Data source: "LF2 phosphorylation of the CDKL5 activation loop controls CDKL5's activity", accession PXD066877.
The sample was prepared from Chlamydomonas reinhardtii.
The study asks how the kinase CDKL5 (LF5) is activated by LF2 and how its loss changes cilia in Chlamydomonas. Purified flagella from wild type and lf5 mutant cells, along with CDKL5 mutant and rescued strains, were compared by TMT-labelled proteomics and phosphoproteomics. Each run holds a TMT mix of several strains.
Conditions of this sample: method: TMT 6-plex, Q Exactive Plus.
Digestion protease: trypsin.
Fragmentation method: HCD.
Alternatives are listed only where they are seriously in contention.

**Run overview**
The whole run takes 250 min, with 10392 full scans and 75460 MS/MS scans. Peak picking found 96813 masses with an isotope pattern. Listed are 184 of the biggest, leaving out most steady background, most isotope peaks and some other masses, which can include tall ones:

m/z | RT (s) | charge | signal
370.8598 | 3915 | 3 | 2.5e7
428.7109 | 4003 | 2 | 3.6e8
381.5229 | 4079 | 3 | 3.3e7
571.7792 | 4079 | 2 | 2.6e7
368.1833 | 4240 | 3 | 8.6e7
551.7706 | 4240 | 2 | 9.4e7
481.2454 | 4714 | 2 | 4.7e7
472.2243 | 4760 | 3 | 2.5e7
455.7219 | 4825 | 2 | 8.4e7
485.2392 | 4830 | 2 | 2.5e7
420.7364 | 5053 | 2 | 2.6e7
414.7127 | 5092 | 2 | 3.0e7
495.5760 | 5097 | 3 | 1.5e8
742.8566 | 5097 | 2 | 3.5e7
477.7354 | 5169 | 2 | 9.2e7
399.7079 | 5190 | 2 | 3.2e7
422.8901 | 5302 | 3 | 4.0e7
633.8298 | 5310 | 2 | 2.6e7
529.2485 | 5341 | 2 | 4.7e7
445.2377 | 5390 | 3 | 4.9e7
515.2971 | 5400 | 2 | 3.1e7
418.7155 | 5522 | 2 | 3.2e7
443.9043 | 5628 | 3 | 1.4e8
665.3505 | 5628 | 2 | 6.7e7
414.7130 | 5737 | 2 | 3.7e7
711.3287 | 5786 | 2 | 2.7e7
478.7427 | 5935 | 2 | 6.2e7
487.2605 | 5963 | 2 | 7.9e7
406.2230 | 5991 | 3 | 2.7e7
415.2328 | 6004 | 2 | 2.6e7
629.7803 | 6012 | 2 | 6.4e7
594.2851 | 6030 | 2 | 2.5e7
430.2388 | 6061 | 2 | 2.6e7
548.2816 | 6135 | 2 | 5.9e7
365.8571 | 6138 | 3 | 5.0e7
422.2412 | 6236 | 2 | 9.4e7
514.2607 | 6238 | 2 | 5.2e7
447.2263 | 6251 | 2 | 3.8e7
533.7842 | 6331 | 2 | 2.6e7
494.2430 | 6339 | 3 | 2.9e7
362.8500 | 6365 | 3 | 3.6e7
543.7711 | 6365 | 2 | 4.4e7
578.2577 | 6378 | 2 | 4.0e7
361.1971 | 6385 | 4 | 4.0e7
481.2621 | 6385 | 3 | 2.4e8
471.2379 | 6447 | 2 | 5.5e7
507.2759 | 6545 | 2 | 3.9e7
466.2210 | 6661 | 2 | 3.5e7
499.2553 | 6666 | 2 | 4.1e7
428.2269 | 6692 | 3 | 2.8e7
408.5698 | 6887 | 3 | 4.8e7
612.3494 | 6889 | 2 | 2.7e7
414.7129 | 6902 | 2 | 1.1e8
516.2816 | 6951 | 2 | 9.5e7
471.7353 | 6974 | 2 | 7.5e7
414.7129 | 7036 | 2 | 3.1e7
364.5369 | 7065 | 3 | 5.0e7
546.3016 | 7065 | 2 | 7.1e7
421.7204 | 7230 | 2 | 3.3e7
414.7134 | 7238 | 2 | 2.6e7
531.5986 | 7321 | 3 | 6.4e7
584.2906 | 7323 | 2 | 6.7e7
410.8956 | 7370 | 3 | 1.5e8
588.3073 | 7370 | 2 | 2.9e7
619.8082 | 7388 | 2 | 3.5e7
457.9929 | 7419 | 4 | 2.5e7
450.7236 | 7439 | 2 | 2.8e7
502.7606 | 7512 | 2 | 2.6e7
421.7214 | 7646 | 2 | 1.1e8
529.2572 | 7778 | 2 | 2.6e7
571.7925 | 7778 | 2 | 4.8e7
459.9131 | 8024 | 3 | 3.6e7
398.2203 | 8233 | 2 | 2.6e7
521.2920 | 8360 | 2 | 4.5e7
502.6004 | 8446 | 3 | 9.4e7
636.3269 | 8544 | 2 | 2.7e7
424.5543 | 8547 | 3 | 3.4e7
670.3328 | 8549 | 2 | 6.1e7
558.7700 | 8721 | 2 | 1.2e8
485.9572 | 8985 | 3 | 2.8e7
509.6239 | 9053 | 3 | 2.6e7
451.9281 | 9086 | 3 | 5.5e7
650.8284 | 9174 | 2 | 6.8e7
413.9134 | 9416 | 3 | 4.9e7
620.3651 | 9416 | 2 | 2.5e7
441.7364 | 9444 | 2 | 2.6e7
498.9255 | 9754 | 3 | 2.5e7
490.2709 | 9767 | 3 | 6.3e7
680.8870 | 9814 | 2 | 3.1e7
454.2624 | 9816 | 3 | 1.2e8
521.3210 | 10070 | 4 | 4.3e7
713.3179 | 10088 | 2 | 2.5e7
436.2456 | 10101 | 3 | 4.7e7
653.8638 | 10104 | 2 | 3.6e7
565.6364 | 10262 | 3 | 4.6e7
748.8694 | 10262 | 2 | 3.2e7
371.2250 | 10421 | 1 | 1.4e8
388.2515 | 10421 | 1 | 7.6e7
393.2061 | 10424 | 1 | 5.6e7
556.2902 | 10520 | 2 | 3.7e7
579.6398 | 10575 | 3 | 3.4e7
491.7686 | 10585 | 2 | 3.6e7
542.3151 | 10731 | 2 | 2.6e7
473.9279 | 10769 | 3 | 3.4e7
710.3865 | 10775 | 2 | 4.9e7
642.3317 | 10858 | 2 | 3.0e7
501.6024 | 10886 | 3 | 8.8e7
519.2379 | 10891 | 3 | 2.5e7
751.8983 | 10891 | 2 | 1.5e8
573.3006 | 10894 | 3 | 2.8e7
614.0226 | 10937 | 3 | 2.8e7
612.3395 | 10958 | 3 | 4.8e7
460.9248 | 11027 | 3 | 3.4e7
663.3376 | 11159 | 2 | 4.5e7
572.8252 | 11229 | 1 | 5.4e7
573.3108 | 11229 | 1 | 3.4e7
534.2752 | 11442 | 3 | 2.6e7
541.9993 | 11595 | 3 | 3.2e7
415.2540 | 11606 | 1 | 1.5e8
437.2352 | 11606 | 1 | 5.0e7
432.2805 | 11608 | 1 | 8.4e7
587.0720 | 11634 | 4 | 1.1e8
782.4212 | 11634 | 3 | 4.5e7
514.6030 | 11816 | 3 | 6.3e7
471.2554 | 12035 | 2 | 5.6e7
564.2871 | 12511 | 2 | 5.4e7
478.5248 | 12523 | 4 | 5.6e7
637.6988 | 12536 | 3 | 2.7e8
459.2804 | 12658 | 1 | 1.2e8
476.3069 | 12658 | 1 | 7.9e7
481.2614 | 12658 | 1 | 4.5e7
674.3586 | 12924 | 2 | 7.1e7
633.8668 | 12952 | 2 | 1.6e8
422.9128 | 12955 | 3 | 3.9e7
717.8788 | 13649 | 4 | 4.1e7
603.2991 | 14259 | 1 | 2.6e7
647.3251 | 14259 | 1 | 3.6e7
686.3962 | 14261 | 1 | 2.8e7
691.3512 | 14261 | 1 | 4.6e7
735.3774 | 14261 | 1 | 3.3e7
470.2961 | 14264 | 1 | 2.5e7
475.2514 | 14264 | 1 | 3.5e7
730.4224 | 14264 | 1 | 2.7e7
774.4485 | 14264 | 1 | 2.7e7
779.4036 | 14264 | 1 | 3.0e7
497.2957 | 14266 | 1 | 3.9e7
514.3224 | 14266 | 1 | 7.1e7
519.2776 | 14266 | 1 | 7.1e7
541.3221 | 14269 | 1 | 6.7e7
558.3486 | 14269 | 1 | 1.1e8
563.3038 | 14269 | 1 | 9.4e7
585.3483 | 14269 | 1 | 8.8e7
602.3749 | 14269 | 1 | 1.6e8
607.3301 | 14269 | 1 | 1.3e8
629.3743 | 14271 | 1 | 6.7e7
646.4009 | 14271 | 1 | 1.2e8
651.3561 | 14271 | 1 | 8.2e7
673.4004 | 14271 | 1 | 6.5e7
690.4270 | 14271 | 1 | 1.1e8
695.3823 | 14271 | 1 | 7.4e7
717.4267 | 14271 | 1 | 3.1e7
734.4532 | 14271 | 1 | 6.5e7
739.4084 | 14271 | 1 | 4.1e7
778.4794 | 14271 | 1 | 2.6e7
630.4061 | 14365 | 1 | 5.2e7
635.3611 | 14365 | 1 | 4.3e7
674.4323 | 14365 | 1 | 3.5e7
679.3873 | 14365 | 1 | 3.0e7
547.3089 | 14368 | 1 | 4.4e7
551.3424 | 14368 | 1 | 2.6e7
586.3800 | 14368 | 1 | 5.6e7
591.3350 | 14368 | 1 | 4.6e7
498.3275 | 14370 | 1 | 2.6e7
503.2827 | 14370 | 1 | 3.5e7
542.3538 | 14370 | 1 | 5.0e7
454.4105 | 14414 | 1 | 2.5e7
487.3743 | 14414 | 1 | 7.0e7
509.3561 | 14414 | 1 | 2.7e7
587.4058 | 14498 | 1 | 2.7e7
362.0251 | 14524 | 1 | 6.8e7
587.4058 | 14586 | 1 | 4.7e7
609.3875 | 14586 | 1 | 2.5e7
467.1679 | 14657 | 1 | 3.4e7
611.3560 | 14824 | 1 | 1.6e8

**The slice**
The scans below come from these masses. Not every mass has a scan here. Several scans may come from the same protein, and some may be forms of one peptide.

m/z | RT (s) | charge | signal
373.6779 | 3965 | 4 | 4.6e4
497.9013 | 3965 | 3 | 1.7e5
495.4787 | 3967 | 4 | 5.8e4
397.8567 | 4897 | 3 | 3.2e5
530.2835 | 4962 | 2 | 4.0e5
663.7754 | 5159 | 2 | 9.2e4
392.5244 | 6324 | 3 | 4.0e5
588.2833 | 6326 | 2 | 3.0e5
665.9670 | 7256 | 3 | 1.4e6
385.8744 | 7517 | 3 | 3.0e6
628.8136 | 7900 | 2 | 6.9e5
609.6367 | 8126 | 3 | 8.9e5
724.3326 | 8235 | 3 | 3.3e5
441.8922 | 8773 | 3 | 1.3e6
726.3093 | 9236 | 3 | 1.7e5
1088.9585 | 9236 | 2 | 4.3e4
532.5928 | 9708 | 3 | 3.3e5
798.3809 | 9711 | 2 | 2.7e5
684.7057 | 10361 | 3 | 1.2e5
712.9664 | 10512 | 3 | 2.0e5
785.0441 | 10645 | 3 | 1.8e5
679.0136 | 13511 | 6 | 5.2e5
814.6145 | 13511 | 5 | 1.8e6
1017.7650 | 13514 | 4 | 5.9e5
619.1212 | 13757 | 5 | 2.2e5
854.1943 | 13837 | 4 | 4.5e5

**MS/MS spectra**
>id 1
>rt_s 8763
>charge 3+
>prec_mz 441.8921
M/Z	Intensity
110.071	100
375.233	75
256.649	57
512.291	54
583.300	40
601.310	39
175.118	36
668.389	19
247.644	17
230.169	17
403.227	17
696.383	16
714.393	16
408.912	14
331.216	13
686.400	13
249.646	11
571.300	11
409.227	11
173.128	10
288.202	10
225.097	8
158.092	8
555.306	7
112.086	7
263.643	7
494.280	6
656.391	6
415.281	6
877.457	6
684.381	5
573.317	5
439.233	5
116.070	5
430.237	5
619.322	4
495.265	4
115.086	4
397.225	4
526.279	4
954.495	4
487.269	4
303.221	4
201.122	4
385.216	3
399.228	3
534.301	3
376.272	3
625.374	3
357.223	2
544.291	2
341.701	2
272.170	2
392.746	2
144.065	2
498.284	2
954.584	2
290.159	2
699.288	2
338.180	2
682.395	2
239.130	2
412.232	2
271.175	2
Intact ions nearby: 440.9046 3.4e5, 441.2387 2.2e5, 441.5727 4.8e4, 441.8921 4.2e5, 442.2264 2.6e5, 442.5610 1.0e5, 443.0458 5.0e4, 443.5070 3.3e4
Likeliest peptide: [TMT6plex]-TS[Phospho]SGGLHSIR
Estimated confidence: 0.55
Next best: [TMT6plex]-TSS[Phospho]GGLHSIR (0.40)
The site of the modification is ambiguous.
Ions assigned, taking the likeliest candidate: imm(H) at 110.071 | imm(R-17) at 112.086 | y1-17 at 158.092 | internal SI-28 at 173.128 | y1 at 175.118 | internal SI at 201.122 | internal HS at 225.097 | cleaved tag at 230.169 | y4-18^2 at 247.644 | y4^2 at 256.649 | y2-17 at 271.175 | y2 at 288.202 | a1 at 303.221 | b1 at 331.216 | internal LHS at 338.180 | y6^2 at 341.701 | y3-18 at 357.223 | y3 at 375.233 | p-98^3 at 409.227 | b3-98 at 487.269 | y4-18 at 494.280 | y4-17 at 495.265 | y4 at 512.291 | b4-98 at 544.291 | b5-98 at 601.310 | y5 at 625.374 | y6 at 682.395 | b5 at 699.288 | b6-98 at 714.393

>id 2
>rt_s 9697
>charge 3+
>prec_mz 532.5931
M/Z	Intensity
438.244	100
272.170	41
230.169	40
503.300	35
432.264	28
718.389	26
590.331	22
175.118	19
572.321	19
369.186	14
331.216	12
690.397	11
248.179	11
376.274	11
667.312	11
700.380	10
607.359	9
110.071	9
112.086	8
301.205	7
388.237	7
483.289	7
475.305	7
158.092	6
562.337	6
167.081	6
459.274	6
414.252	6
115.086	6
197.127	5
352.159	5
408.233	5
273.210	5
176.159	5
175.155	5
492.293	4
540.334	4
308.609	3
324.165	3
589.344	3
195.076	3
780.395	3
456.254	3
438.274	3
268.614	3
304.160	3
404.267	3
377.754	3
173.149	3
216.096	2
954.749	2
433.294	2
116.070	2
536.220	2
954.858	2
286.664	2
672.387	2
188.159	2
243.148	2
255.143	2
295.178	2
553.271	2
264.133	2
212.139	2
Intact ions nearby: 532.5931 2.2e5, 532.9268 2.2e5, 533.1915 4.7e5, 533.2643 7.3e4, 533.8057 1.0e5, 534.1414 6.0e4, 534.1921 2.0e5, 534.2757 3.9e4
Likeliest peptide: [TMT6plex]-TTASQLNDPS[Phospho]PR
Estimated confidence: 0.99
Next best: none
Ions assigned: imm(R-17) at 112.086 | y1-17 at 158.092 | y1 at 175.118 | internal SQ at 216.096 | cleaved tag at 230.169 | y2-17 at 255.143 | y4^2 at 268.614 | y2 at 272.170 | b1 at 331.216 | a2 at 404.267 | b2-18 at 414.252 | b2 at 432.264 | y4-98 at 438.244 | a3 at 475.305 | b3 at 503.300 | y4 at 536.220 | y5-98 at 553.271 | a4 at 562.337 | b4-18 at 572.321 | b4 at 590.331 | y6-98 at 667.312 | a5 at 690.397 | b5-18 at 700.380 | b5 at 718.389 | y7-98 at 780.395

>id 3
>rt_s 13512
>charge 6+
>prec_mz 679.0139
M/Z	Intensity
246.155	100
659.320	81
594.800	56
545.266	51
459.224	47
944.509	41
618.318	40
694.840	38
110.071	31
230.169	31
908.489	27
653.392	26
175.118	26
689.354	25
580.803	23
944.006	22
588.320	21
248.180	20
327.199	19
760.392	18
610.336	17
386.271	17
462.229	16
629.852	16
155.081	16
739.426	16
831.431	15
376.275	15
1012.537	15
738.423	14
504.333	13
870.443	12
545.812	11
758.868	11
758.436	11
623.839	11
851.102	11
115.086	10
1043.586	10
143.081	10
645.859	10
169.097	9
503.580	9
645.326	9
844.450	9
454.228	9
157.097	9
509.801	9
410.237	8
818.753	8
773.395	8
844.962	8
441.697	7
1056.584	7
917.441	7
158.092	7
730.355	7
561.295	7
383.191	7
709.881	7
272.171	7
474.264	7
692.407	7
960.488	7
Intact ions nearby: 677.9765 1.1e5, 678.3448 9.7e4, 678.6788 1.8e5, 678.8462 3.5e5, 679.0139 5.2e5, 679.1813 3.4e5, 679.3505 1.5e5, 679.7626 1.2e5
Likeliest peptide: [TMT6plex]-RPTS[Phospho]PSPGVEAAGPSGASQHAGAGDK[TMT6plex]DVLAAAGVTDAR with an M+2 precursor
Estimated confidence: 0.85
Next best: [TMT6plex]-RPT[Phospho]SPSPGVEAAGPSGASQHAGAGDK[TMT6plex]DVLAAAGVTDAR with an M+2 precursor (0.10)
The site of the modification is ambiguous.
Ions assigned, taking the likeliest candidate: imm(H) at 110.071 | internal AA-28 at 115.086 | internal AA at 143.081 | internal PG at 155.081 | internal GV at 157.097 | y1-17 at 158.092 | y1 at 175.118 | cleaved tag at 230.169 | y2 at 246.155 | b4-98^2 at 327.199 | internal PGVE at 383.191 | b1 at 386.271 | internal PGVEA at 454.228 | b6-18^2 at 459.224 | y4 at 462.229 | b8^2 at 545.266 | b9-98^2 at 545.812 | y5 at 561.295 | internal DK[TMT6plex]D at 588.320 | b9^2 at 594.800 | b10-98^2 at 610.336 | y6 at 618.318 | b4-98 at 653.392 | b10^2 at 659.320 | y7 at 689.354 | b11^2 at 694.840 | b13-98^2 at 709.881 | b12^2 at 730.355 | y13^2 at 758.436 | b13^2 at 758.868 | y8 at 760.392 | y24^3 at 818.753 | y9 at 831.431 | y25^3 at 851.102 | y17^2 at 908.489 | b6-18 at 917.441 | y18^2 at 944.006 | y10 at 944.509 | y29^3 at 960.488 | y19^2 at 1012.537 | y11 at 1043.586

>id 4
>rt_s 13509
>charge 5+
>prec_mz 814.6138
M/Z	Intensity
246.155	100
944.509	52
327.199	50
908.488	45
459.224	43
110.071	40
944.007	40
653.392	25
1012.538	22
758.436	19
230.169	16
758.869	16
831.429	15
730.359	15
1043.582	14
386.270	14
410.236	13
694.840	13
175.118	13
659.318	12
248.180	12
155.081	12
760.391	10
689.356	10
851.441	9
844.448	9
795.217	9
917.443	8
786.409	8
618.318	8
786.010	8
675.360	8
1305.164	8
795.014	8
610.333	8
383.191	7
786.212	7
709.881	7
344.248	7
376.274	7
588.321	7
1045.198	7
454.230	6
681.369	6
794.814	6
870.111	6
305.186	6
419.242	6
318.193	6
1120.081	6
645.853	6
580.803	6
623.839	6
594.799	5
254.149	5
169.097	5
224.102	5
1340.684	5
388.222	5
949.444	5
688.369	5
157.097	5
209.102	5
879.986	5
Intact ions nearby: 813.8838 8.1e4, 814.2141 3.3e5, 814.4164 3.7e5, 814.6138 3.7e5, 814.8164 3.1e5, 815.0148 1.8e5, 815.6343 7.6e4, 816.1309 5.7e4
Likeliest peptide: [TMT6plex]-RPTS[Phospho]PSPGVEAAGPSGASQHAGAGDK[TMT6plex]DVLAAAGVTDAR with an M+2 precursor
Estimated confidence: 0.90
Next best: [TMT6plex]-RPT[Phospho]SPSPGVEAAGPSGASQHAGAGDK[TMT6plex]DVLAAAGVTDAR with an M+2 precursor (0.05)
The site of the modification is ambiguous.
Ions assigned, taking the likeliest candidate: imm(H) at 110.071 | internal PG at 155.081 | internal GV at 157.097 | y1 at 175.118 | internal HA at 209.102 | cleaved tag at 230.169 | y2 at 246.155 | internal PGV at 254.149 | b4-98^2 at 327.199 | internal PGVE at 383.191 | b1 at 386.270 | b6-98^2 at 419.242 | internal PGVEA at 454.230 | b6-18^2 at 459.224 | internal DK[TMT6plex]D at 588.321 | b9^2 at 594.799 | b10-98^2 at 610.333 | y6 at 618.318 | b11-98^2 at 645.853 | b4-98 at 653.392 | b10^2 at 659.318 | y19^3 at 675.360 | b12-98^2 at 681.369 | y7 at 689.356 | b11^2 at 694.840 | b13-98^2 at 709.881 | b12^2 at 730.359 | y13^2 at 758.436 | b13^2 at 758.869 | y8 at 760.391 | y9 at 831.429 | y26^3 at 870.111 | y16^2 at 879.986 | y17^2 at 908.488 | b6-18 at 917.443 | y18^2 at 944.007 | y10 at 944.509 | b18-18^2 at 949.444 | y19^2 at 1012.538 | y11 at 1043.582 | y21^2 at 1120.081

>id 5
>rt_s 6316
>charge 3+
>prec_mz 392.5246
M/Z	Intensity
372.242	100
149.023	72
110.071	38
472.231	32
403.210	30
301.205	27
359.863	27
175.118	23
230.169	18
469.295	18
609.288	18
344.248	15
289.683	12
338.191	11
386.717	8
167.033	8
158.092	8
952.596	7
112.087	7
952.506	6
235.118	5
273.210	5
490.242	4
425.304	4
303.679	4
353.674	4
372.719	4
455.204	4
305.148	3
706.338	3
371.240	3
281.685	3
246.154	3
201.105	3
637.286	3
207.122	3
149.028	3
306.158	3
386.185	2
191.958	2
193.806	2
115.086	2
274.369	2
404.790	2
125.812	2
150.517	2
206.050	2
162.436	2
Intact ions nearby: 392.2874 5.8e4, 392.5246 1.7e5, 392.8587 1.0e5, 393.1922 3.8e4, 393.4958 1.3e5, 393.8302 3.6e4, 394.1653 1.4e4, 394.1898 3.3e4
Likeliest peptide: [TMT6plex]-AAPHS[Phospho]PMR
Estimated confidence: 0.99
Next best: none
Ions assigned: imm(H) at 110.071 | imm(R-17) at 112.087 | y1-17 at 158.092 | y1 at 175.118 | internal PH-28 at 207.122 | cleaved tag at 230.169 | internal PH at 235.118 | a1 at 273.210 | b1 at 301.205 | b4^2 at 303.679 | y5-98^2 at 305.148 | y2 at 306.158 | b5-98^2 at 338.191 | a2 at 344.248 | y6-98^2 at 353.674 | p-98^3 at 359.863 | b2 at 372.242 | y3-17 at 386.185 | b6-98^2 at 386.717 | y3 at 403.210 | b3 at 469.295 | y4-98 at 472.231 | y5-98 at 609.288 | y6-98 at 706.338

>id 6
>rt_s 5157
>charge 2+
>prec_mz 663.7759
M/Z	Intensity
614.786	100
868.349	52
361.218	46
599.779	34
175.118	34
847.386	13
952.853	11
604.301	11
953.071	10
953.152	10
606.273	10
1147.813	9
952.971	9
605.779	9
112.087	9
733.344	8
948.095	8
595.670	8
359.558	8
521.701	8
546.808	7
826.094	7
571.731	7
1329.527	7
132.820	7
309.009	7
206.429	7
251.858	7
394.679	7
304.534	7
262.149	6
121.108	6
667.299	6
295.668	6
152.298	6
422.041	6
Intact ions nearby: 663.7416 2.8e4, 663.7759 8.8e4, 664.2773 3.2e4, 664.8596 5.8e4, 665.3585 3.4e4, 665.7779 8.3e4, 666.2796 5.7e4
Likeliest peptide: [Acetyl]-S[Phospho]NRNEGADVSR
Estimated confidence: 0.99
Next best: none
Ions assigned: imm(R-17) at 112.087 | y1 at 175.118 | y2 at 262.149 | y3 at 361.218 | y6 at 604.301 | p-98^2 at 614.786 | y7 at 733.344 | y8 at 847.386 | b8-98 at 868.349

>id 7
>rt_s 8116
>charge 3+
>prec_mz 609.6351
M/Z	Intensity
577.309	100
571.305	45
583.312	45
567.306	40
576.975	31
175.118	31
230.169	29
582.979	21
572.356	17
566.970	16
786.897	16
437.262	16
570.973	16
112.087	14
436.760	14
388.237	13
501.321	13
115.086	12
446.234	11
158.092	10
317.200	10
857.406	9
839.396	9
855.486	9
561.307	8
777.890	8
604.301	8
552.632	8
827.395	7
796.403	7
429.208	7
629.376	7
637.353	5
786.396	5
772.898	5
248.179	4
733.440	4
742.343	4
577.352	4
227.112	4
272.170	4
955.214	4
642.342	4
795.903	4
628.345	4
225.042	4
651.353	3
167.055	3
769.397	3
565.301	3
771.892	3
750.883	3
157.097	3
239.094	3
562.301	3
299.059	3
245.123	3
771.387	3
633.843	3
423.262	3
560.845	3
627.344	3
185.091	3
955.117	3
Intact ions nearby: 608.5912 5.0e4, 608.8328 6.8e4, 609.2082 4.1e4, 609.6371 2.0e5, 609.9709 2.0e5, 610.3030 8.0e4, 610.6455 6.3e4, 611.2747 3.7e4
Likeliest peptide: [TMT6plex]-SALAGSRPSS[Phospho]GTPSSR
Estimated confidence: 0.65
Next best: [TMT6plex]-SALAGSRPS[Phospho]SGTPSSR (0.30)
The site of the modification is ambiguous.
Ions assigned, taking the likeliest candidate: imm(R-17) at 112.087 | y1-17 at 158.092 | y1 at 175.118 | cleaved tag at 230.169 | y2-17 at 245.123 | b1 at 317.200 | b2 at 388.237 | y4-17 at 429.208 | b7^2 at 436.760 | y4 at 446.234 | b3 at 501.321 | b4 at 572.356 | p-98^3 at 576.975 | y6 at 604.301 | b5 at 629.376 | b12-98^2 at 642.342 | b7-17 at 855.486 | y9-98 at 857.406

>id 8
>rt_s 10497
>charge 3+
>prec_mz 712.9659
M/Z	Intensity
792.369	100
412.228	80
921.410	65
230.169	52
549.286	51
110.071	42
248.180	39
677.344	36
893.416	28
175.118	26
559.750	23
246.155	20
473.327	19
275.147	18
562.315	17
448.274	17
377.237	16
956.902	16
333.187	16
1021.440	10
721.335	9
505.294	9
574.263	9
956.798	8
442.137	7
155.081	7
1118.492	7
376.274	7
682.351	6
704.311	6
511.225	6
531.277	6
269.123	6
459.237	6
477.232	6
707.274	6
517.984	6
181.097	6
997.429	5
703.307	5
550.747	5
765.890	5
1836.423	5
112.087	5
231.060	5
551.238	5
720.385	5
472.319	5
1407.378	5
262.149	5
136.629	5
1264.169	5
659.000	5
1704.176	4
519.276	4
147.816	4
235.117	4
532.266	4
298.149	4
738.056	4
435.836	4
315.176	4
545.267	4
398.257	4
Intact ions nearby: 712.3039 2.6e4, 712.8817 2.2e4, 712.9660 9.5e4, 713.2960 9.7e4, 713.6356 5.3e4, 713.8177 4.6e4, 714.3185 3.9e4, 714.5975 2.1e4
Likeliest peptide: [TMT6plex]-FAGGDDEPGNEGDHPS[Phospho]AR
Estimated confidence: 0.99
Next best: none
Ions assigned: imm(H) at 110.071 | imm(R-17) at 112.087 | internal PG at 155.081 | y1 at 175.118 | cleaved tag at 230.169 | internal DD at 231.060 | internal HP at 235.117 | y2 at 246.155 | internal PGN at 269.123 | y5-98^2 at 275.147 | y3-98 at 315.176 | b1 at 377.237 | y4-98 at 412.228 | b2 at 448.274 | b3 at 505.294 | y10-98^2 at 511.225 | y5-98 at 549.286 | y11-98^2 at 559.750 | b4 at 562.315 | b5 at 677.344 | y7-98 at 721.335 | b6 at 792.369 | a7 at 893.416 | b7 at 921.410 | y10-98 at 1021.440 | y11-98 at 1118.492

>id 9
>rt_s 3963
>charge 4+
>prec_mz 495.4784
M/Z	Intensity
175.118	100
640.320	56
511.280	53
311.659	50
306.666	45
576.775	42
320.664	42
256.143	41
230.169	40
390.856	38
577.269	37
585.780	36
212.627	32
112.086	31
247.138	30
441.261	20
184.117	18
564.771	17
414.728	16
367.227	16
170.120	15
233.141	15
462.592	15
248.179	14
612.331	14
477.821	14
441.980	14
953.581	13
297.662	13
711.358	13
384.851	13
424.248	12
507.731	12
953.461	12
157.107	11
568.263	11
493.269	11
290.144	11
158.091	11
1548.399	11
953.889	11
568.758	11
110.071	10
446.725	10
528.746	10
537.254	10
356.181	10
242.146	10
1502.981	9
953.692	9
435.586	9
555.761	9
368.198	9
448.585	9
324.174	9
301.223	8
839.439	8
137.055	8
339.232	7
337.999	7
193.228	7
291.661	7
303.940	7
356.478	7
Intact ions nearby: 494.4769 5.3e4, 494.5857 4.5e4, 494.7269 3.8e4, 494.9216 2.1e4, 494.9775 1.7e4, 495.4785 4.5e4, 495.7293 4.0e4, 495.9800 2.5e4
Likeliest peptide: [TMT6plex]-HGSEAPS[Phospho]EGRRSEDR
Estimated confidence: 0.50
Next best: [TMT6plex]-HGSEAPSEGRRS[Phospho]EDR (0.50)
The site of the modification is ambiguous.
Ions assigned, taking the likeliest candidate: imm(H) at 110.071 | imm(R-17) at 112.086 | y1-18 at 157.107 | y1-17 at 158.091 | y1 at 175.118 | b1^2 at 184.117 | b2^2 at 212.627 | cleaved tag at 230.169 | b3-18^2 at 247.138 | b3^2 at 256.143 | y2 at 290.144 | b4-18^2 at 311.659 | b4^2 at 320.664 | a1 at 339.232 | b5^2 at 356.181 | b1 at 367.227 | b2 at 424.248 | b3-18 at 493.269 | b3 at 511.280 | y9-98^2 at 537.254 | y10-98^2 at 585.780 | b4 at 640.320 | b5 at 711.358

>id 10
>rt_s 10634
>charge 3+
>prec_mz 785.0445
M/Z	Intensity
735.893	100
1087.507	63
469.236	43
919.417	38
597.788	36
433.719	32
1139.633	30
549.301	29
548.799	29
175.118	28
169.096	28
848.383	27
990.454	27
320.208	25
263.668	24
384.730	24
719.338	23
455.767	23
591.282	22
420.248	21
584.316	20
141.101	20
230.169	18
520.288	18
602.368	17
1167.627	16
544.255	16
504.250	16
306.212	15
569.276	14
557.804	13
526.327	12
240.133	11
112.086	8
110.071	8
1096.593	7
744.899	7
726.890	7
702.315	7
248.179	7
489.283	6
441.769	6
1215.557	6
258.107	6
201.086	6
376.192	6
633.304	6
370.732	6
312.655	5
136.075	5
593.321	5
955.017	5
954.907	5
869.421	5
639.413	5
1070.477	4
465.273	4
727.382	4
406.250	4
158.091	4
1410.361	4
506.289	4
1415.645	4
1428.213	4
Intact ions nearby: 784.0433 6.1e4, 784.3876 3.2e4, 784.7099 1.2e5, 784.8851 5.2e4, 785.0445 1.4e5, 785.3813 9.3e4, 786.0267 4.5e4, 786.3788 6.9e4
Likeliest peptide: [TMT6plex]-RAS[Phospho]LEAAEGAPAAEQSGASNR with an M+1 precursor
Estimated confidence: 0.99
Next best: none
Ions assigned: imm(R-17) at 112.086 | internal AP-28 at 141.101 | y1-17 at 158.091 | internal AP at 169.096 | y1 at 175.118 | internal EA at 201.086 | cleaved tag at 230.169 | internal APA at 240.133 | internal EQ at 258.107 | b3-98^2 at 263.668 | b3^2 at 312.655 | b4-98^2 at 320.208 | y3 at 376.192 | b5-98^2 at 384.730 | b6-98^2 at 420.248 | b5^2 at 433.719 | b7-98^2 at 455.767 | b6^2 at 469.236 | y5 at 504.250 | b8-98^2 at 520.288 | b3-98 at 526.327 | y11^2 at 544.255 | b9-98^2 at 548.799 | b9-98^2+i at 549.301 | b8^2 at 569.276 | b10-98^2 at 584.316 | y6 at 591.282 | b9^2 at 597.788 | b10^2 at 633.304 | b4-98 at 639.413 | y7-17 at 702.315 | y7 at 719.338 | y8 at 848.383 | y9 at 919.417 | y10 at 990.454 | y11-17 at 1070.477 | y11 at 1087.507 | b9-98 at 1096.593 | b10-98 at 1167.627 | y13 at 1215.557 | y15 at 1415.645

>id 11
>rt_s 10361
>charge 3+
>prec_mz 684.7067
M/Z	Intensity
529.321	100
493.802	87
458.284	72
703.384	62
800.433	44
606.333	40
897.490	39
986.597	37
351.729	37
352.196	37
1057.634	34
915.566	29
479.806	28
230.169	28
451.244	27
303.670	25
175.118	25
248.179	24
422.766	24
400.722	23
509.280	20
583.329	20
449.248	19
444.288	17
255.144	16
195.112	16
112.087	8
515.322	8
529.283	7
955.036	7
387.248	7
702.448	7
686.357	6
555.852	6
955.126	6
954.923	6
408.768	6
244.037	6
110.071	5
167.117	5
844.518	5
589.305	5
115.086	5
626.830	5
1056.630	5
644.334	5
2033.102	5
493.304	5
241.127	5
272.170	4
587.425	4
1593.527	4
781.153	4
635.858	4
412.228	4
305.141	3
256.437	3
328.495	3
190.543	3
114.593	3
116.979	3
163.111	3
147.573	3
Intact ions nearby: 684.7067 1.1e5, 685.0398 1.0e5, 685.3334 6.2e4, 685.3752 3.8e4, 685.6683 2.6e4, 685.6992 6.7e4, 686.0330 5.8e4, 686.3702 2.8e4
Likeliest peptide: [TMT6plex]-K[TMT6plex]DAAAAAPPPPPPS[Phospho]AR
Estimated confidence: 0.99
Next best: none
Ions assigned: imm(R-17) at 112.087 | internal PP-28 at 167.117 | y1 at 175.118 | internal PP at 195.112 | cleaved tag at 230.169 | y5-98^2 at 255.144 | y6-98^2 at 303.670 | b2^2 at 351.729 | y7-98^2 at 352.196 | b3^2 at 387.248 | y8-98^2 at 400.722 | y4-98 at 412.228 | b4^2 at 422.766 | y9-98^2 at 449.248 | b5^2 at 458.284 | b6^2 at 493.802 | y5-98 at 509.280 | b7^2 at 529.321 | b1 at 587.425 | y6-98 at 606.333 | b2 at 702.448 | y7-98 at 703.384 | y8-98 at 800.433 | b4 at 844.518 | y9-98 at 897.490 | b5 at 915.566 | b6 at 986.597 | b7 at 1057.634

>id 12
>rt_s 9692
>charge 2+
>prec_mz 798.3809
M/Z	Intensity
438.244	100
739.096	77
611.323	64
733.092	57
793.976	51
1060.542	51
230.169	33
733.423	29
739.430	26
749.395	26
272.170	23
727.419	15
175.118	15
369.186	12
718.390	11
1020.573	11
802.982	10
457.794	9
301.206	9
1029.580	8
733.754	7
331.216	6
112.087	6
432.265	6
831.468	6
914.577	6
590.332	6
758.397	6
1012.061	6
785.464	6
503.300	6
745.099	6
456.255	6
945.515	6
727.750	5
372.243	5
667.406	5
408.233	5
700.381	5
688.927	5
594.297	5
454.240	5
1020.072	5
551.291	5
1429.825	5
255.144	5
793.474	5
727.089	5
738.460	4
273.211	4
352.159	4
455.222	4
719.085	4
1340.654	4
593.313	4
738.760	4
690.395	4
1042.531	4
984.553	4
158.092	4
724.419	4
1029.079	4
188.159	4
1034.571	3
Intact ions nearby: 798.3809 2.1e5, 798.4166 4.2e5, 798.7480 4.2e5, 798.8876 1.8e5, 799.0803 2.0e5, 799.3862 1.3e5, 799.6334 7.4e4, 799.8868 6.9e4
The same neutral mass as scan 2, in a different charge state and at about the same time. Shared peaks include that scan's b1, b2, b3, b4, b5, y1 and y2.
Likeliest peptide: [TMT6plex]-TTASQLNDPS[Phospho]PR
Estimated confidence: 0.90
Next best: none
Ions assigned: imm(R-17) at 112.087 | y1-17 at 158.092 | y1 at 175.118 | cleaved tag at 230.169 | y2-17 at 255.144 | y2 at 272.170 | b1 at 331.216 | b2 at 432.265 | y4-98 at 438.244 | b3 at 503.300 | b4 at 590.332 | a5 at 690.395 | b5-18 at 700.381 | b5 at 718.390 | p-98^2 at 749.395 | b6 at 831.468 | b7 at 945.515 | b8-18 at 1042.531 | b8 at 1060.542

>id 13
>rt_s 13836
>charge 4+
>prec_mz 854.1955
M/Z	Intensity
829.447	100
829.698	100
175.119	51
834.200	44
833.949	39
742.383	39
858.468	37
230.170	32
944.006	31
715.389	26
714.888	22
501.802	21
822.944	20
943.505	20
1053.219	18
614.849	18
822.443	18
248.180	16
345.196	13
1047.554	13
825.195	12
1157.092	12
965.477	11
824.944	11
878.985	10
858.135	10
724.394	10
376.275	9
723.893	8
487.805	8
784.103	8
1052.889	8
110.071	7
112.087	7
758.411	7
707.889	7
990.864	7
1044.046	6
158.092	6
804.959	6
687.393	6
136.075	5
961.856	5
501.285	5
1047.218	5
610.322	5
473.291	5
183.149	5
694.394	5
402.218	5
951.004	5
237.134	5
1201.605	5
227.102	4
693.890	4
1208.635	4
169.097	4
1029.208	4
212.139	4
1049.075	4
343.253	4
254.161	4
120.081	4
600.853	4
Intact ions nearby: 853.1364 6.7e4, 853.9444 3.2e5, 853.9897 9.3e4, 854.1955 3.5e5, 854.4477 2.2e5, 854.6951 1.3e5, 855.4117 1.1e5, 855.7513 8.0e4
Likeliest peptide: [TMT6plex]-DGVGSK[TMT6plex]PEWTQLEPLPRPGS[Phospho]PVNAADR with an M+2 precursor
Estimated confidence: 0.99
Next best: none
Ions assigned: imm(R-17) at 112.087 | y1-17 at 158.092 | y1 at 175.119 | cleaved tag at 230.170 | b1 at 345.196 | b2 at 402.218 | a3 at 473.291 | b3 at 501.285 | b6^2 at 501.802 | b8^2 at 614.849 | b9^2 at 707.889 | y14-98^2 at 714.888 | y14-98^2+i at 715.389 | y7 at 742.383 | b10^2 at 758.411 | b11^2 at 822.443 | b11^2+i at 822.944 | b12^2 at 878.985 | b13^2 at 943.505 | b13^2+i at 944.006 | y10-98 at 965.477

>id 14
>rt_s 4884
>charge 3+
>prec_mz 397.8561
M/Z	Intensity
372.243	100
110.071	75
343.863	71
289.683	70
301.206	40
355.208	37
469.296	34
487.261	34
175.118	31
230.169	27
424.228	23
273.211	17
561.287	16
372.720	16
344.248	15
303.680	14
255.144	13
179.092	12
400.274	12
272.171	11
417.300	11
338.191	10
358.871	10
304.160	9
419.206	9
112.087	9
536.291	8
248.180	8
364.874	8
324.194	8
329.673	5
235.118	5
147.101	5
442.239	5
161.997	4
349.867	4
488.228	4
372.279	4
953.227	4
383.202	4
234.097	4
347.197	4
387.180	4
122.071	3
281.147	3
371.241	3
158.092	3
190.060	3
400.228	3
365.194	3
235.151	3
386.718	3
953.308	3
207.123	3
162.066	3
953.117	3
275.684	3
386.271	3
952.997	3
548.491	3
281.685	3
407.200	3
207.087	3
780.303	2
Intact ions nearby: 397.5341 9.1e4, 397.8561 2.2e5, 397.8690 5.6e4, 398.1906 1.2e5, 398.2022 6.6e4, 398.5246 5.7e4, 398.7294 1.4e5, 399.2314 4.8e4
Against scan 5, this peptide measures about 15.99 Da heavier. Shared peaks include scan 5's b1, b2, b3, b4^2 and y1. Shifted by that mass: scan 5's y3 to 419.206.
Likeliest peptide: [TMT6plex]-AAPHS[Phospho]PM[Oxidation]R
Estimated confidence: 0.90
Next best: [TMT6plex]-AAPHS[Phospho]M[Oxidation]PR (0.05)
The order of two neighbouring residues is in doubt.
Ions assigned, taking the likeliest candidate: imm(H) at 110.071 | imm(R-17) at 112.087 | y1-17 at 158.092 | y1 at 175.118 | internal PH-28 at 207.123 | cleaved tag at 230.169 | internal PH at 235.118 | a1 at 273.211 | b1 at 301.206 | b4^2 at 303.680 | b5-98^2 at 338.191 | a2 at 344.248 | y3-64 at 355.208 | p-98^3 at 365.194 | b2 at 372.243 | b6-98^2 at 386.718 | b5^2 at 387.180 | y3 at 419.206 | b3 at 469.296 | y4-98 at 488.228

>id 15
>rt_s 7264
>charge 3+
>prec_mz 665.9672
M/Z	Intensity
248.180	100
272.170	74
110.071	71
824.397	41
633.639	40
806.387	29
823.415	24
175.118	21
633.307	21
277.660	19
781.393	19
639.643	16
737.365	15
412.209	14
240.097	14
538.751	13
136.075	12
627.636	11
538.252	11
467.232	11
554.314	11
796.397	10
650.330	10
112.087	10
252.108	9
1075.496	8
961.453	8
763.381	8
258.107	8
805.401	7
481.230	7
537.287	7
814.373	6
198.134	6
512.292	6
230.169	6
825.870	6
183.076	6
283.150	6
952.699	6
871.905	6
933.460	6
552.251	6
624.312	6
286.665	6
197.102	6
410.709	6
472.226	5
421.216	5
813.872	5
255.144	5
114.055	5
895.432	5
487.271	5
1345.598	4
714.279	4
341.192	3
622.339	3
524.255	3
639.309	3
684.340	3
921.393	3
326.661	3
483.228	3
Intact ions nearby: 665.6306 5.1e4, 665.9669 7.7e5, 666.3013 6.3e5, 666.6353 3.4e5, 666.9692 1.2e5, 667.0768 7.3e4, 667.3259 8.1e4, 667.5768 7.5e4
Likeliest peptide: [TMT6plex]-TSGGGGGGGGSDGGSLSC[Carbamidomethyl]SPR
Estimated confidence: 0.55
Next best: none
Ions assigned: imm(R-17) at 112.087 | y1 at 175.118 | cleaved tag at 230.169 | y2-17 at 255.144 | y2 at 272.170 | y3-18 at 341.192 | y7 at 806.387 | a11 at 933.460 | b11 at 961.453

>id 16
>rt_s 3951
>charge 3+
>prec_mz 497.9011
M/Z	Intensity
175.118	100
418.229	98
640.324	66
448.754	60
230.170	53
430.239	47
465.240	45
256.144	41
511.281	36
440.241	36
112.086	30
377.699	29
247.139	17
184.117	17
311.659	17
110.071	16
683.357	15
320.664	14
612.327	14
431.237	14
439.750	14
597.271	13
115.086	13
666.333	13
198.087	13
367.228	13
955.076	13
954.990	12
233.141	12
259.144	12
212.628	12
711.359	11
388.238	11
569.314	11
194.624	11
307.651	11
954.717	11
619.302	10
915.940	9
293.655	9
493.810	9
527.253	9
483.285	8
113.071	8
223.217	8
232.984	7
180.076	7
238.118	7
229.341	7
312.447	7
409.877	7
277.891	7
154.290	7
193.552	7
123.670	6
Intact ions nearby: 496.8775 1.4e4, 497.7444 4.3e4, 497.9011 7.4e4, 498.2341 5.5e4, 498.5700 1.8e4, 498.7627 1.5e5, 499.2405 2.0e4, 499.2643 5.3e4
Likeliest peptide: [TMT6plex]-HGSEAPS[Phospho]EGRR
Estimated confidence: 0.99
Next best: none
Ions assigned: imm(H) at 110.071 | imm(R-17) at 112.086 | y1 at 175.118 | b1^2 at 184.117 | y3^2 at 194.624 | b2^2 at 212.628 | cleaved tag at 230.170 | b3-18^2 at 247.139 | b3^2 at 256.144 | y4^2 at 259.144 | y5-98^2 at 293.655 | b4-18^2 at 311.659 | b4^2 at 320.664 | b1 at 367.228 | y7-98^2 at 377.699 | y3 at 388.238 | p-98^3 at 465.240 | a3 at 483.285 | b3 at 511.281 | a4 at 612.327 | b4 at 640.324 | y6-98 at 683.357 | b5 at 711.359

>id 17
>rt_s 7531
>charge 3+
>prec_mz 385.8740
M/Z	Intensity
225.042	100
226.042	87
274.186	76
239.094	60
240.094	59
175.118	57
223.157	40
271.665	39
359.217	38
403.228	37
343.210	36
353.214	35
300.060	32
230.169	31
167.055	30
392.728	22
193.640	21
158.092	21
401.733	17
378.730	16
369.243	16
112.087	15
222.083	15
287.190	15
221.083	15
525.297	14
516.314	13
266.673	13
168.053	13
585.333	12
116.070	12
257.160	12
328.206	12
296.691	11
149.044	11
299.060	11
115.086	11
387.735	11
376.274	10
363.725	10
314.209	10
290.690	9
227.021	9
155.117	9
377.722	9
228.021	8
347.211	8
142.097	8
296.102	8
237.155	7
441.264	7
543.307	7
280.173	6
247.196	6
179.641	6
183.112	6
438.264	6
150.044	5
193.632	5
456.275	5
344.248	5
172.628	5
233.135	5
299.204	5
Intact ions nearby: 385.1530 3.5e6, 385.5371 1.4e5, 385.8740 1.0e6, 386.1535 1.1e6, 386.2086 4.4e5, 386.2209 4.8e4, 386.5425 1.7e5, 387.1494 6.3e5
Likeliest peptide: [TMT6plex]-RSS[Phospho]LEVR
Estimated confidence: 0.95
Next best: none
Ions assigned: imm(R-17) at 112.087 | y1-17 at 158.092 | y1 at 175.118 | b1^2 at 193.640 | cleaved tag at 230.169 | b2^2 at 237.155 | y2-17 at 257.160 | b3-98^2 at 271.665 | y2 at 274.186 | b4-98^2 at 328.206 | p-98^3 at 353.214 | b5-98^2 at 392.728 | y3 at 403.228 | b2-17 at 456.275 | y4 at 516.314 | y5-98 at 585.333

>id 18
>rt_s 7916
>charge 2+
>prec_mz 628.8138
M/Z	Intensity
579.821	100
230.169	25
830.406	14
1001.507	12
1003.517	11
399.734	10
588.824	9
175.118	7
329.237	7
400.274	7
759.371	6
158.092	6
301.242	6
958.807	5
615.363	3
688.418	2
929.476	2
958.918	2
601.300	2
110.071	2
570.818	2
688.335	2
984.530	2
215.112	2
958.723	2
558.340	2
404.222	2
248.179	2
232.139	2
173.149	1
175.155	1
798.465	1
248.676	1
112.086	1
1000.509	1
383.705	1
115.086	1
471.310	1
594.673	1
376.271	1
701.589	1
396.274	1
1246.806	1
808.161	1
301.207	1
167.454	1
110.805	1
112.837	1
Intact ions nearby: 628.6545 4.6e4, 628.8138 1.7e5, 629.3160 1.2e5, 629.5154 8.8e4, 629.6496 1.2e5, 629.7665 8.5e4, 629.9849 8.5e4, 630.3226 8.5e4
Likeliest peptide: [TMT6plex]-VAASGAS[Phospho]ATGR
Estimated confidence: 0.98
Next best: none
Ions assigned: imm(R-17) at 112.086 | y1-17 at 158.092 | y1 at 175.118 | y2-17 at 215.112 | cleaved tag at 230.169 | y2 at 232.139 | a1 at 301.242 | b1 at 329.237 | b2 at 400.274 | y4 at 404.222 | b3 at 471.310 | b4 at 558.340 | p-98^2 at 579.821 | y7-98 at 601.300 | b5 at 615.363 | y8-98 at 688.335 | y9-98 at 759.371 | y10-98 at 830.406 | b10-98 at 984.530

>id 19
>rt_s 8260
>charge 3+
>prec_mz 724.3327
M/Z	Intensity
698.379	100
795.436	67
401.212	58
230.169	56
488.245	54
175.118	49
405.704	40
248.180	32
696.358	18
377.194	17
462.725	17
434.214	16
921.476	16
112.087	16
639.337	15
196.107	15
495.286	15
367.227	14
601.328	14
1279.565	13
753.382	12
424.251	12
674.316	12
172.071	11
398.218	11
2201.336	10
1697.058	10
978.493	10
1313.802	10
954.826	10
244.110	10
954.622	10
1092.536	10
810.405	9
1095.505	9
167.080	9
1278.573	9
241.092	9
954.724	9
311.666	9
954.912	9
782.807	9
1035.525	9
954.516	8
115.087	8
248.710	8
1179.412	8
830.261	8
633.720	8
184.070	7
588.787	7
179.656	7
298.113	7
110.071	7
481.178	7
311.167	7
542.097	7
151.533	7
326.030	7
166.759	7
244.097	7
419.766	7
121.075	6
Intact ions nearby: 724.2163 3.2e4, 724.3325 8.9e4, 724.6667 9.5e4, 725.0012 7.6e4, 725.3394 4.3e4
Likeliest peptide: [TMT6plex]-HGASGGGGGGGGGGGS[Phospho]PPLSPER
Estimated confidence: 0.99
Next best: none
Ions assigned: imm(H) at 110.071 | imm(R-17) at 112.087 | internal GGG at 172.071 | y1 at 175.118 | cleaved tag at 230.169 | b5-18^2 at 311.167 | b1 at 367.227 | b7^2 at 377.194 | y7^2 at 398.218 | y3 at 401.212 | b8^2 at 405.704 | b2 at 424.251 | b9^2 at 434.214 | b10^2 at 462.725 | y4 at 488.245 | b3 at 495.286 | y5 at 601.328 | b5 at 639.337 | b6 at 696.358 | y6 at 698.379 | b7 at 753.382 | y7 at 795.436 | b8 at 810.405 | y9-98 at 921.476 | y10-98 at 978.493 | y11-98 at 1035.525 | y12-98 at 1092.536 | b13 at 1095.505 | b16-98 at 1278.573 | b16-98+i at 1279.565

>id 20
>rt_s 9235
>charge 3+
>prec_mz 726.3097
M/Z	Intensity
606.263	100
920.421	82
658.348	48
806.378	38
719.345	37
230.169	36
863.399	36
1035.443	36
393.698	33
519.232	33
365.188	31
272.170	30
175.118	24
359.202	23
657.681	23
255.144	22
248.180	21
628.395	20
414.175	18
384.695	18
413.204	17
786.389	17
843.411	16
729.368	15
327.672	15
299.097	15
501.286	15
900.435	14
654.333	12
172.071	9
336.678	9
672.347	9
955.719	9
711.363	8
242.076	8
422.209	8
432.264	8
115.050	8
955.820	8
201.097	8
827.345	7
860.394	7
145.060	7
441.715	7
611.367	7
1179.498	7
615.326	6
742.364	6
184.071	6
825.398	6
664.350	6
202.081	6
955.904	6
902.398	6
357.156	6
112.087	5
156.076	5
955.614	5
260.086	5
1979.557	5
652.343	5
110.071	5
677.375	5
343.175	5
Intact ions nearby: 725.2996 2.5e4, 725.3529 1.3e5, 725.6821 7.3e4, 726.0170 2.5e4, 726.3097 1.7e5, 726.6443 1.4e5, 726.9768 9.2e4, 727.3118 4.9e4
Likeliest peptide: [TMT6plex]-TTS[Phospho]GGGGGGGGSDGGSLSC[Carbamidomethyl]SPR
Estimated confidence: 0.85
Next best: [TMT6plex]-T[Phospho]TSGGGGGGGGSDGGSLSC[Carbamidomethyl]SPR (0.10)
The site of the modification is ambiguous.
Ions assigned, taking the likeliest candidate: imm(R-17) at 112.087 | internal GG at 115.050 | internal GS at 145.060 | internal GGG at 172.071 | y1 at 175.118 | internal GGS-18 at 184.071 | internal GGS at 202.081 | cleaved tag at 230.169 | internal GSD-18 at 242.076 | y2-17 at 255.144 | internal GSD at 260.086 | y2 at 272.170 | y3 at 359.202 | b2 at 432.264 | b3-98 at 501.286 | y4 at 519.232 | y5 at 606.263 | b5-98 at 615.326 | b6-98 at 672.347 | y6 at 719.345 | b7-98 at 729.368 | b8-98 at 786.389 | y7 at 806.378 | b7 at 827.345 | b9-98 at 843.411 | y8 at 863.399 | b10-98 at 900.435 | y9 at 920.421 | y10 at 1035.443 | y12 at 1179.498

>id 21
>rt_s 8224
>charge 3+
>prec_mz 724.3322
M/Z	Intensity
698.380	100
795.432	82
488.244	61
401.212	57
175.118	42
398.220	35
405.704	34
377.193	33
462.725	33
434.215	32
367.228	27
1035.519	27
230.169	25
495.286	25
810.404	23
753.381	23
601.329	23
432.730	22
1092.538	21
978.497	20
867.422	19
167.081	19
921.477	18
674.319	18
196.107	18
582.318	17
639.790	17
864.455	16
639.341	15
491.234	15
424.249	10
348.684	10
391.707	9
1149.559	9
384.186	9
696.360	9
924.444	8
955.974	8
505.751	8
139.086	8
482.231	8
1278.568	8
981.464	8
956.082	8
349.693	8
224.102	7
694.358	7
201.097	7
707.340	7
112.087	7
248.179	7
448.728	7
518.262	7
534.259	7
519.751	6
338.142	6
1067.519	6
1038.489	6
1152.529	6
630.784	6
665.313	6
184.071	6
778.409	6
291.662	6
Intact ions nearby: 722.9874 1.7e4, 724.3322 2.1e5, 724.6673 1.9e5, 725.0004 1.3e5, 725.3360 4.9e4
The same precursor as scan 19. Shared peaks include that scan's b10^2, y1, y3, y4, y5, y6, y7 and y7^2.
Likeliest peptide: [TMT6plex]-HGASGGGGGGGGGGGS[Phospho]PPLSPER
Estimated confidence: 0.99
Next best: none
Ions assigned: imm(R-17) at 112.087 | y1 at 175.118 | cleaved tag at 230.169 | b4^2 at 291.662 | b6^2 at 348.684 | y6^2 at 349.693 | b1 at 367.228 | b7^2 at 377.193 | y3-17 at 384.186 | y7^2 at 398.220 | y3 at 401.212 | b8^2 at 405.704 | b2 at 424.249 | y8-98^2 at 432.730 | b9^2 at 434.215 | b10^2 at 462.725 | b11-18^2 at 482.231 | y4 at 488.244 | b11^2 at 491.234 | b3 at 495.286 | y11-98^2 at 518.262 | b12^2 at 519.751 | b4 at 582.318 | y5 at 601.329 | b5 at 639.341 | b16-98^2 at 639.790 | b6 at 696.360 | y6 at 698.380 | b7 at 753.381 | y7-17 at 778.409 | y7 at 795.432 | b8 at 810.404 | y8-98 at 864.455 | b9 at 867.422 | y9-98 at 921.477 | b10 at 924.444 | y10-98 at 978.497 | b11 at 981.464 | y11-98 at 1035.519 | b12 at 1038.489 | y12-98 at 1092.538 | y13-98 at 1149.559 | b14 at 1152.529 | b16-98 at 1278.568

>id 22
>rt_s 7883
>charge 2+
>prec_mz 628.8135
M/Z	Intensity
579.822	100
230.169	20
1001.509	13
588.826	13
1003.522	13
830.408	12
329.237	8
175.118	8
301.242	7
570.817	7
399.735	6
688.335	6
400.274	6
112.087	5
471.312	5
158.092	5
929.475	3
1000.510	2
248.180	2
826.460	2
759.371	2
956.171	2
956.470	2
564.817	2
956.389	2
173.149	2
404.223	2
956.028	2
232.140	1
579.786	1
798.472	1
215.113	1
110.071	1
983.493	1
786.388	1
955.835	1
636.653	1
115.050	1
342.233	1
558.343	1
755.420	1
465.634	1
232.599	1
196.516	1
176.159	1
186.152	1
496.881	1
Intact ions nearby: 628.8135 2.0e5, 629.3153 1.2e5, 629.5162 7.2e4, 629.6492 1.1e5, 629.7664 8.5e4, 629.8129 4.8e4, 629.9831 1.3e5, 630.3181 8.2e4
The same precursor as scan 18. Recurring here: scan 18's b1, b2, b3, b4, y1, y2 and y4.
Likeliest peptide: [TMT6plex]-VAASGAS[Phospho]ATGR
Estimated confidence: 0.95
Next best: none
Ions assigned: imm(R-17) at 112.087 | y1-17 at 158.092 | y1 at 175.118 | y2-17 at 215.113 | cleaved tag at 230.169 | y2 at 232.140 | a1 at 301.242 | b1 at 329.237 | b2 at 400.274 | y4 at 404.223 | b3 at 471.312 | b4 at 558.343 | p-98^2 at 579.822 | y8-98 at 688.335 | b7-98 at 755.420 | y9-98 at 759.371 | b8-98 at 826.460 | y10-98 at 830.408

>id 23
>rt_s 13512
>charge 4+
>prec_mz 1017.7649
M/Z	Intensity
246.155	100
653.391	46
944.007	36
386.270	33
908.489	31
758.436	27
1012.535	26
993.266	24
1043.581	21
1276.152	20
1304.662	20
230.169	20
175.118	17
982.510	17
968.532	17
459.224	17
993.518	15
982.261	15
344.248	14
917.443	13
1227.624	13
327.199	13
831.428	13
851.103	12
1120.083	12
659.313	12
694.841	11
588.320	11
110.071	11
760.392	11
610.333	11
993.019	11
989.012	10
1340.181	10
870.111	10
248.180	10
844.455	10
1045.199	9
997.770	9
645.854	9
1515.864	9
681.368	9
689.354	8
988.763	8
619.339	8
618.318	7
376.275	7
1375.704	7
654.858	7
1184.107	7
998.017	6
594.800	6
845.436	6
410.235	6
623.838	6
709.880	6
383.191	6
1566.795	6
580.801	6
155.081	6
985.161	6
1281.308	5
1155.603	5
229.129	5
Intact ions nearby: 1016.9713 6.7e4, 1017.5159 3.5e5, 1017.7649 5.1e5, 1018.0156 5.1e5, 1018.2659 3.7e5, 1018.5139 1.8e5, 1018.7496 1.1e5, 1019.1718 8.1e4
Likeliest peptide: [TMT6plex]-RPTS[Phospho]PSPGVEAAGPSGASQHAGAGDK[TMT6plex]DVLAAAGVTDAR with an M+1 precursor
Estimated confidence: 0.90
Next best: [TMT6plex]-RPT[Phospho]SPSPGVEAAGPSGASQHAGAGDK[TMT6plex]DVLAAAGVTDAR with an M+1 precursor (0.05)
The site of the modification is ambiguous.
Ions assigned, taking the likeliest candidate: imm(H) at 110.071 | internal PG at 155.081 | y1 at 175.118 | y2-17 at 229.129 | cleaved tag at 230.169 | y2 at 246.155 | b4-98^2 at 327.199 | internal PGVE at 383.191 | b1 at 386.270 | b6-18^2 at 459.224 | internal DK[TMT6plex]D at 588.320 | b9^2 at 594.800 | b10-98^2 at 610.333 | y6 at 618.318 | b11-98^2 at 645.854 | b4-98 at 653.391 | b12-98^2 at 681.368 | y7 at 689.354 | b11^2 at 694.841 | b13-98^2 at 709.880 | y13^2 at 758.436 | y8 at 760.392 | y9 at 831.428 | y15^2 at 844.455 | y25^3 at 851.103 | y26^3 at 870.111 | y17^2 at 908.489 | b6-18 at 917.443 | y18^2 at 944.007 | p-98^4 at 993.019 | p-98^4+i at 993.266 | p-98^4+2i at 993.518 | y19^2 at 1012.535 | y11 at 1043.581 | y21^2 at 1120.083 | y22^2 at 1155.603 | y23^2 at 1184.107 | y24^2 at 1227.624 | y25^2 at 1276.152 | y26^2 at 1304.662 | y27^2 at 1340.181 | y28^2 at 1375.704 | y13 at 1515.864 | y32^2 at 1566.795

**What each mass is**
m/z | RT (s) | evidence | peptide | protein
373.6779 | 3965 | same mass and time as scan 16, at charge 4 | [TMT6plex]-HGSEAPS[Phospho]EGRR | Ion transport domain-containing protein (A0A2K3DAR0)
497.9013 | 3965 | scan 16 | [TMT6plex]-HGSEAPS[Phospho]EGRR | Ion transport domain-containing protein (A0A2K3DAR0)
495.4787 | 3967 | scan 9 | [TMT6plex]-HGSEAPS[Phospho]EGRRSEDR (site uncertain) | Ion transport domain-containing protein (A0A2K3DAR0)
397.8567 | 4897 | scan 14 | [TMT6plex]-AAPHS[Phospho]PM[Oxidation]R | Uncharacterized protein (A0A2K3DH78)
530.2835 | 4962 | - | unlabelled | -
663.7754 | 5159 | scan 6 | [Acetyl]-S[Phospho]NRNEGADVSR | Ion transport domain-containing protein (A0A2K3DAR0)
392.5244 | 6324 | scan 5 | [TMT6plex]-AAPHS[Phospho]PMR | Uncharacterized protein (A0A2K3DH78)
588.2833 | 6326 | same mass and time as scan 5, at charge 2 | [TMT6plex]-AAPHS[Phospho]PMR | Uncharacterized protein (A0A2K3DH78)
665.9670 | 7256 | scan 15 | [TMT6plex]-TSGGGGGGGGSDGGSLSC[Carbamidomethyl]SPR (uncertain) | Uncharacterized protein (A0A2K3DH78), if the peptide is right
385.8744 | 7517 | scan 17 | [TMT6plex]-RSS[Phospho]LEVR | Ion transport domain-containing protein (A0A2K3DAR0)
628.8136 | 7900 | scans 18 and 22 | [TMT6plex]-VAASGAS[Phospho]ATGR | Uncharacterized protein (A0A2K3DH78)
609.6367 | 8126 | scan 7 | [TMT6plex]-SALAGSRPSS[Phospho]GTPSSR (site uncertain) | Ion transport domain-containing protein (A0A2K3DAR0)
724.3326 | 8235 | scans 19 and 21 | [TMT6plex]-HGASGGGGGGGGGGGS[Phospho]PPLSPER | Uncharacterized protein (A0A2K3DH78)
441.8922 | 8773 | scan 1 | [TMT6plex]-TS[Phospho]SGGLHSIR (site uncertain) | Uncharacterized protein (A0A2K3DH78)
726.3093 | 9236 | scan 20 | [TMT6plex]-TTS[Phospho]GGGGGGGGSDGGSLSC[Carbamidomethyl]SPR (site uncertain) | Uncharacterized protein (A0A2K3DH78)
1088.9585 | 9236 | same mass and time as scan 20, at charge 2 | [TMT6plex]-TTS[Phospho]GGGGGGGGSDGGSLSC[Carbamidomethyl]SPR (site uncertain) | Uncharacterized protein (A0A2K3DH78)
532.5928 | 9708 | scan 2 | [TMT6plex]-TTASQLNDPS[Phospho]PR | Ion transport domain-containing protein (A0A2K3DAR0)
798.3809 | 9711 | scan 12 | [TMT6plex]-TTASQLNDPS[Phospho]PR | Ion transport domain-containing protein (A0A2K3DAR0)
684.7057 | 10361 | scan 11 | [TMT6plex]-K[TMT6plex]DAAAAAPPPPPPS[Phospho]AR | Uncharacterized protein (A0A2K3DH78)
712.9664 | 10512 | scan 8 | [TMT6plex]-FAGGDDEPGNEGDHPS[Phospho]AR | Ion transport domain-containing protein (A0A2K3DAR0)
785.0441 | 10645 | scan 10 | [TMT6plex]-RAS[Phospho]LEAAEGAPAAEQSGASNR with an M+1 precursor | Ion transport domain-containing protein (A0A2K3DAR0)
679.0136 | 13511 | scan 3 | [TMT6plex]-RPTS[Phospho]PSPGVEAAGPSGASQHAGAGDK[TMT6plex]DVLAAAGVTDAR with an M+2 precursor (site uncertain) | Ion transport domain-containing protein (A0A2K3DAR0)
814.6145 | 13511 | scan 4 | [TMT6plex]-RPTS[Phospho]PSPGVEAAGPSGASQHAGAGDK[TMT6plex]DVLAAAGVTDAR with an M+2 precursor (site uncertain) | Ion transport domain-containing protein (A0A2K3DAR0)
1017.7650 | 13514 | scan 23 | [TMT6plex]-RPTS[Phospho]PSPGVEAAGPSGASQHAGAGDK[TMT6plex]DVLAAAGVTDAR with an M+1 precursor (site uncertain) | Ion transport domain-containing protein (A0A2K3DAR0)
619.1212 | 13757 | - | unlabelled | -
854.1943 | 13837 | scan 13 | [TMT6plex]-DGVGSK[TMT6plex]PEWTQLEPLPRPGS[Phospho]PVNAADR with an M+2 precursor | Ion transport domain-containing protein (A0A2K3DAR0)

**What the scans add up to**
- Scans 1, 5, 11, 14, 18, 19, 20, 21 and 22: 6 peptides of Uncharacterized protein (CHLRE_08g371000v5, A0A2K3DH78). These scans cover residues 279-301, 336-343, 346-367, 413-433 and 1123-1138 of its 1320 residues. Scan 15 may belong here too.
- Scans 2, 3, 4, 6, 7, 8, 9, 10, 12, 13, 16, 17 and 23: 10 peptides of Ion transport domain-containing protein (CHLRE_10g444850v5, A0A2K3DAR0). These scans cover residues 2-12, 167-173, 180-200, 205-219, 324-361, 984-1010, 1015-1030, 1069-1080 and 1293-1310 of its 3838 residues.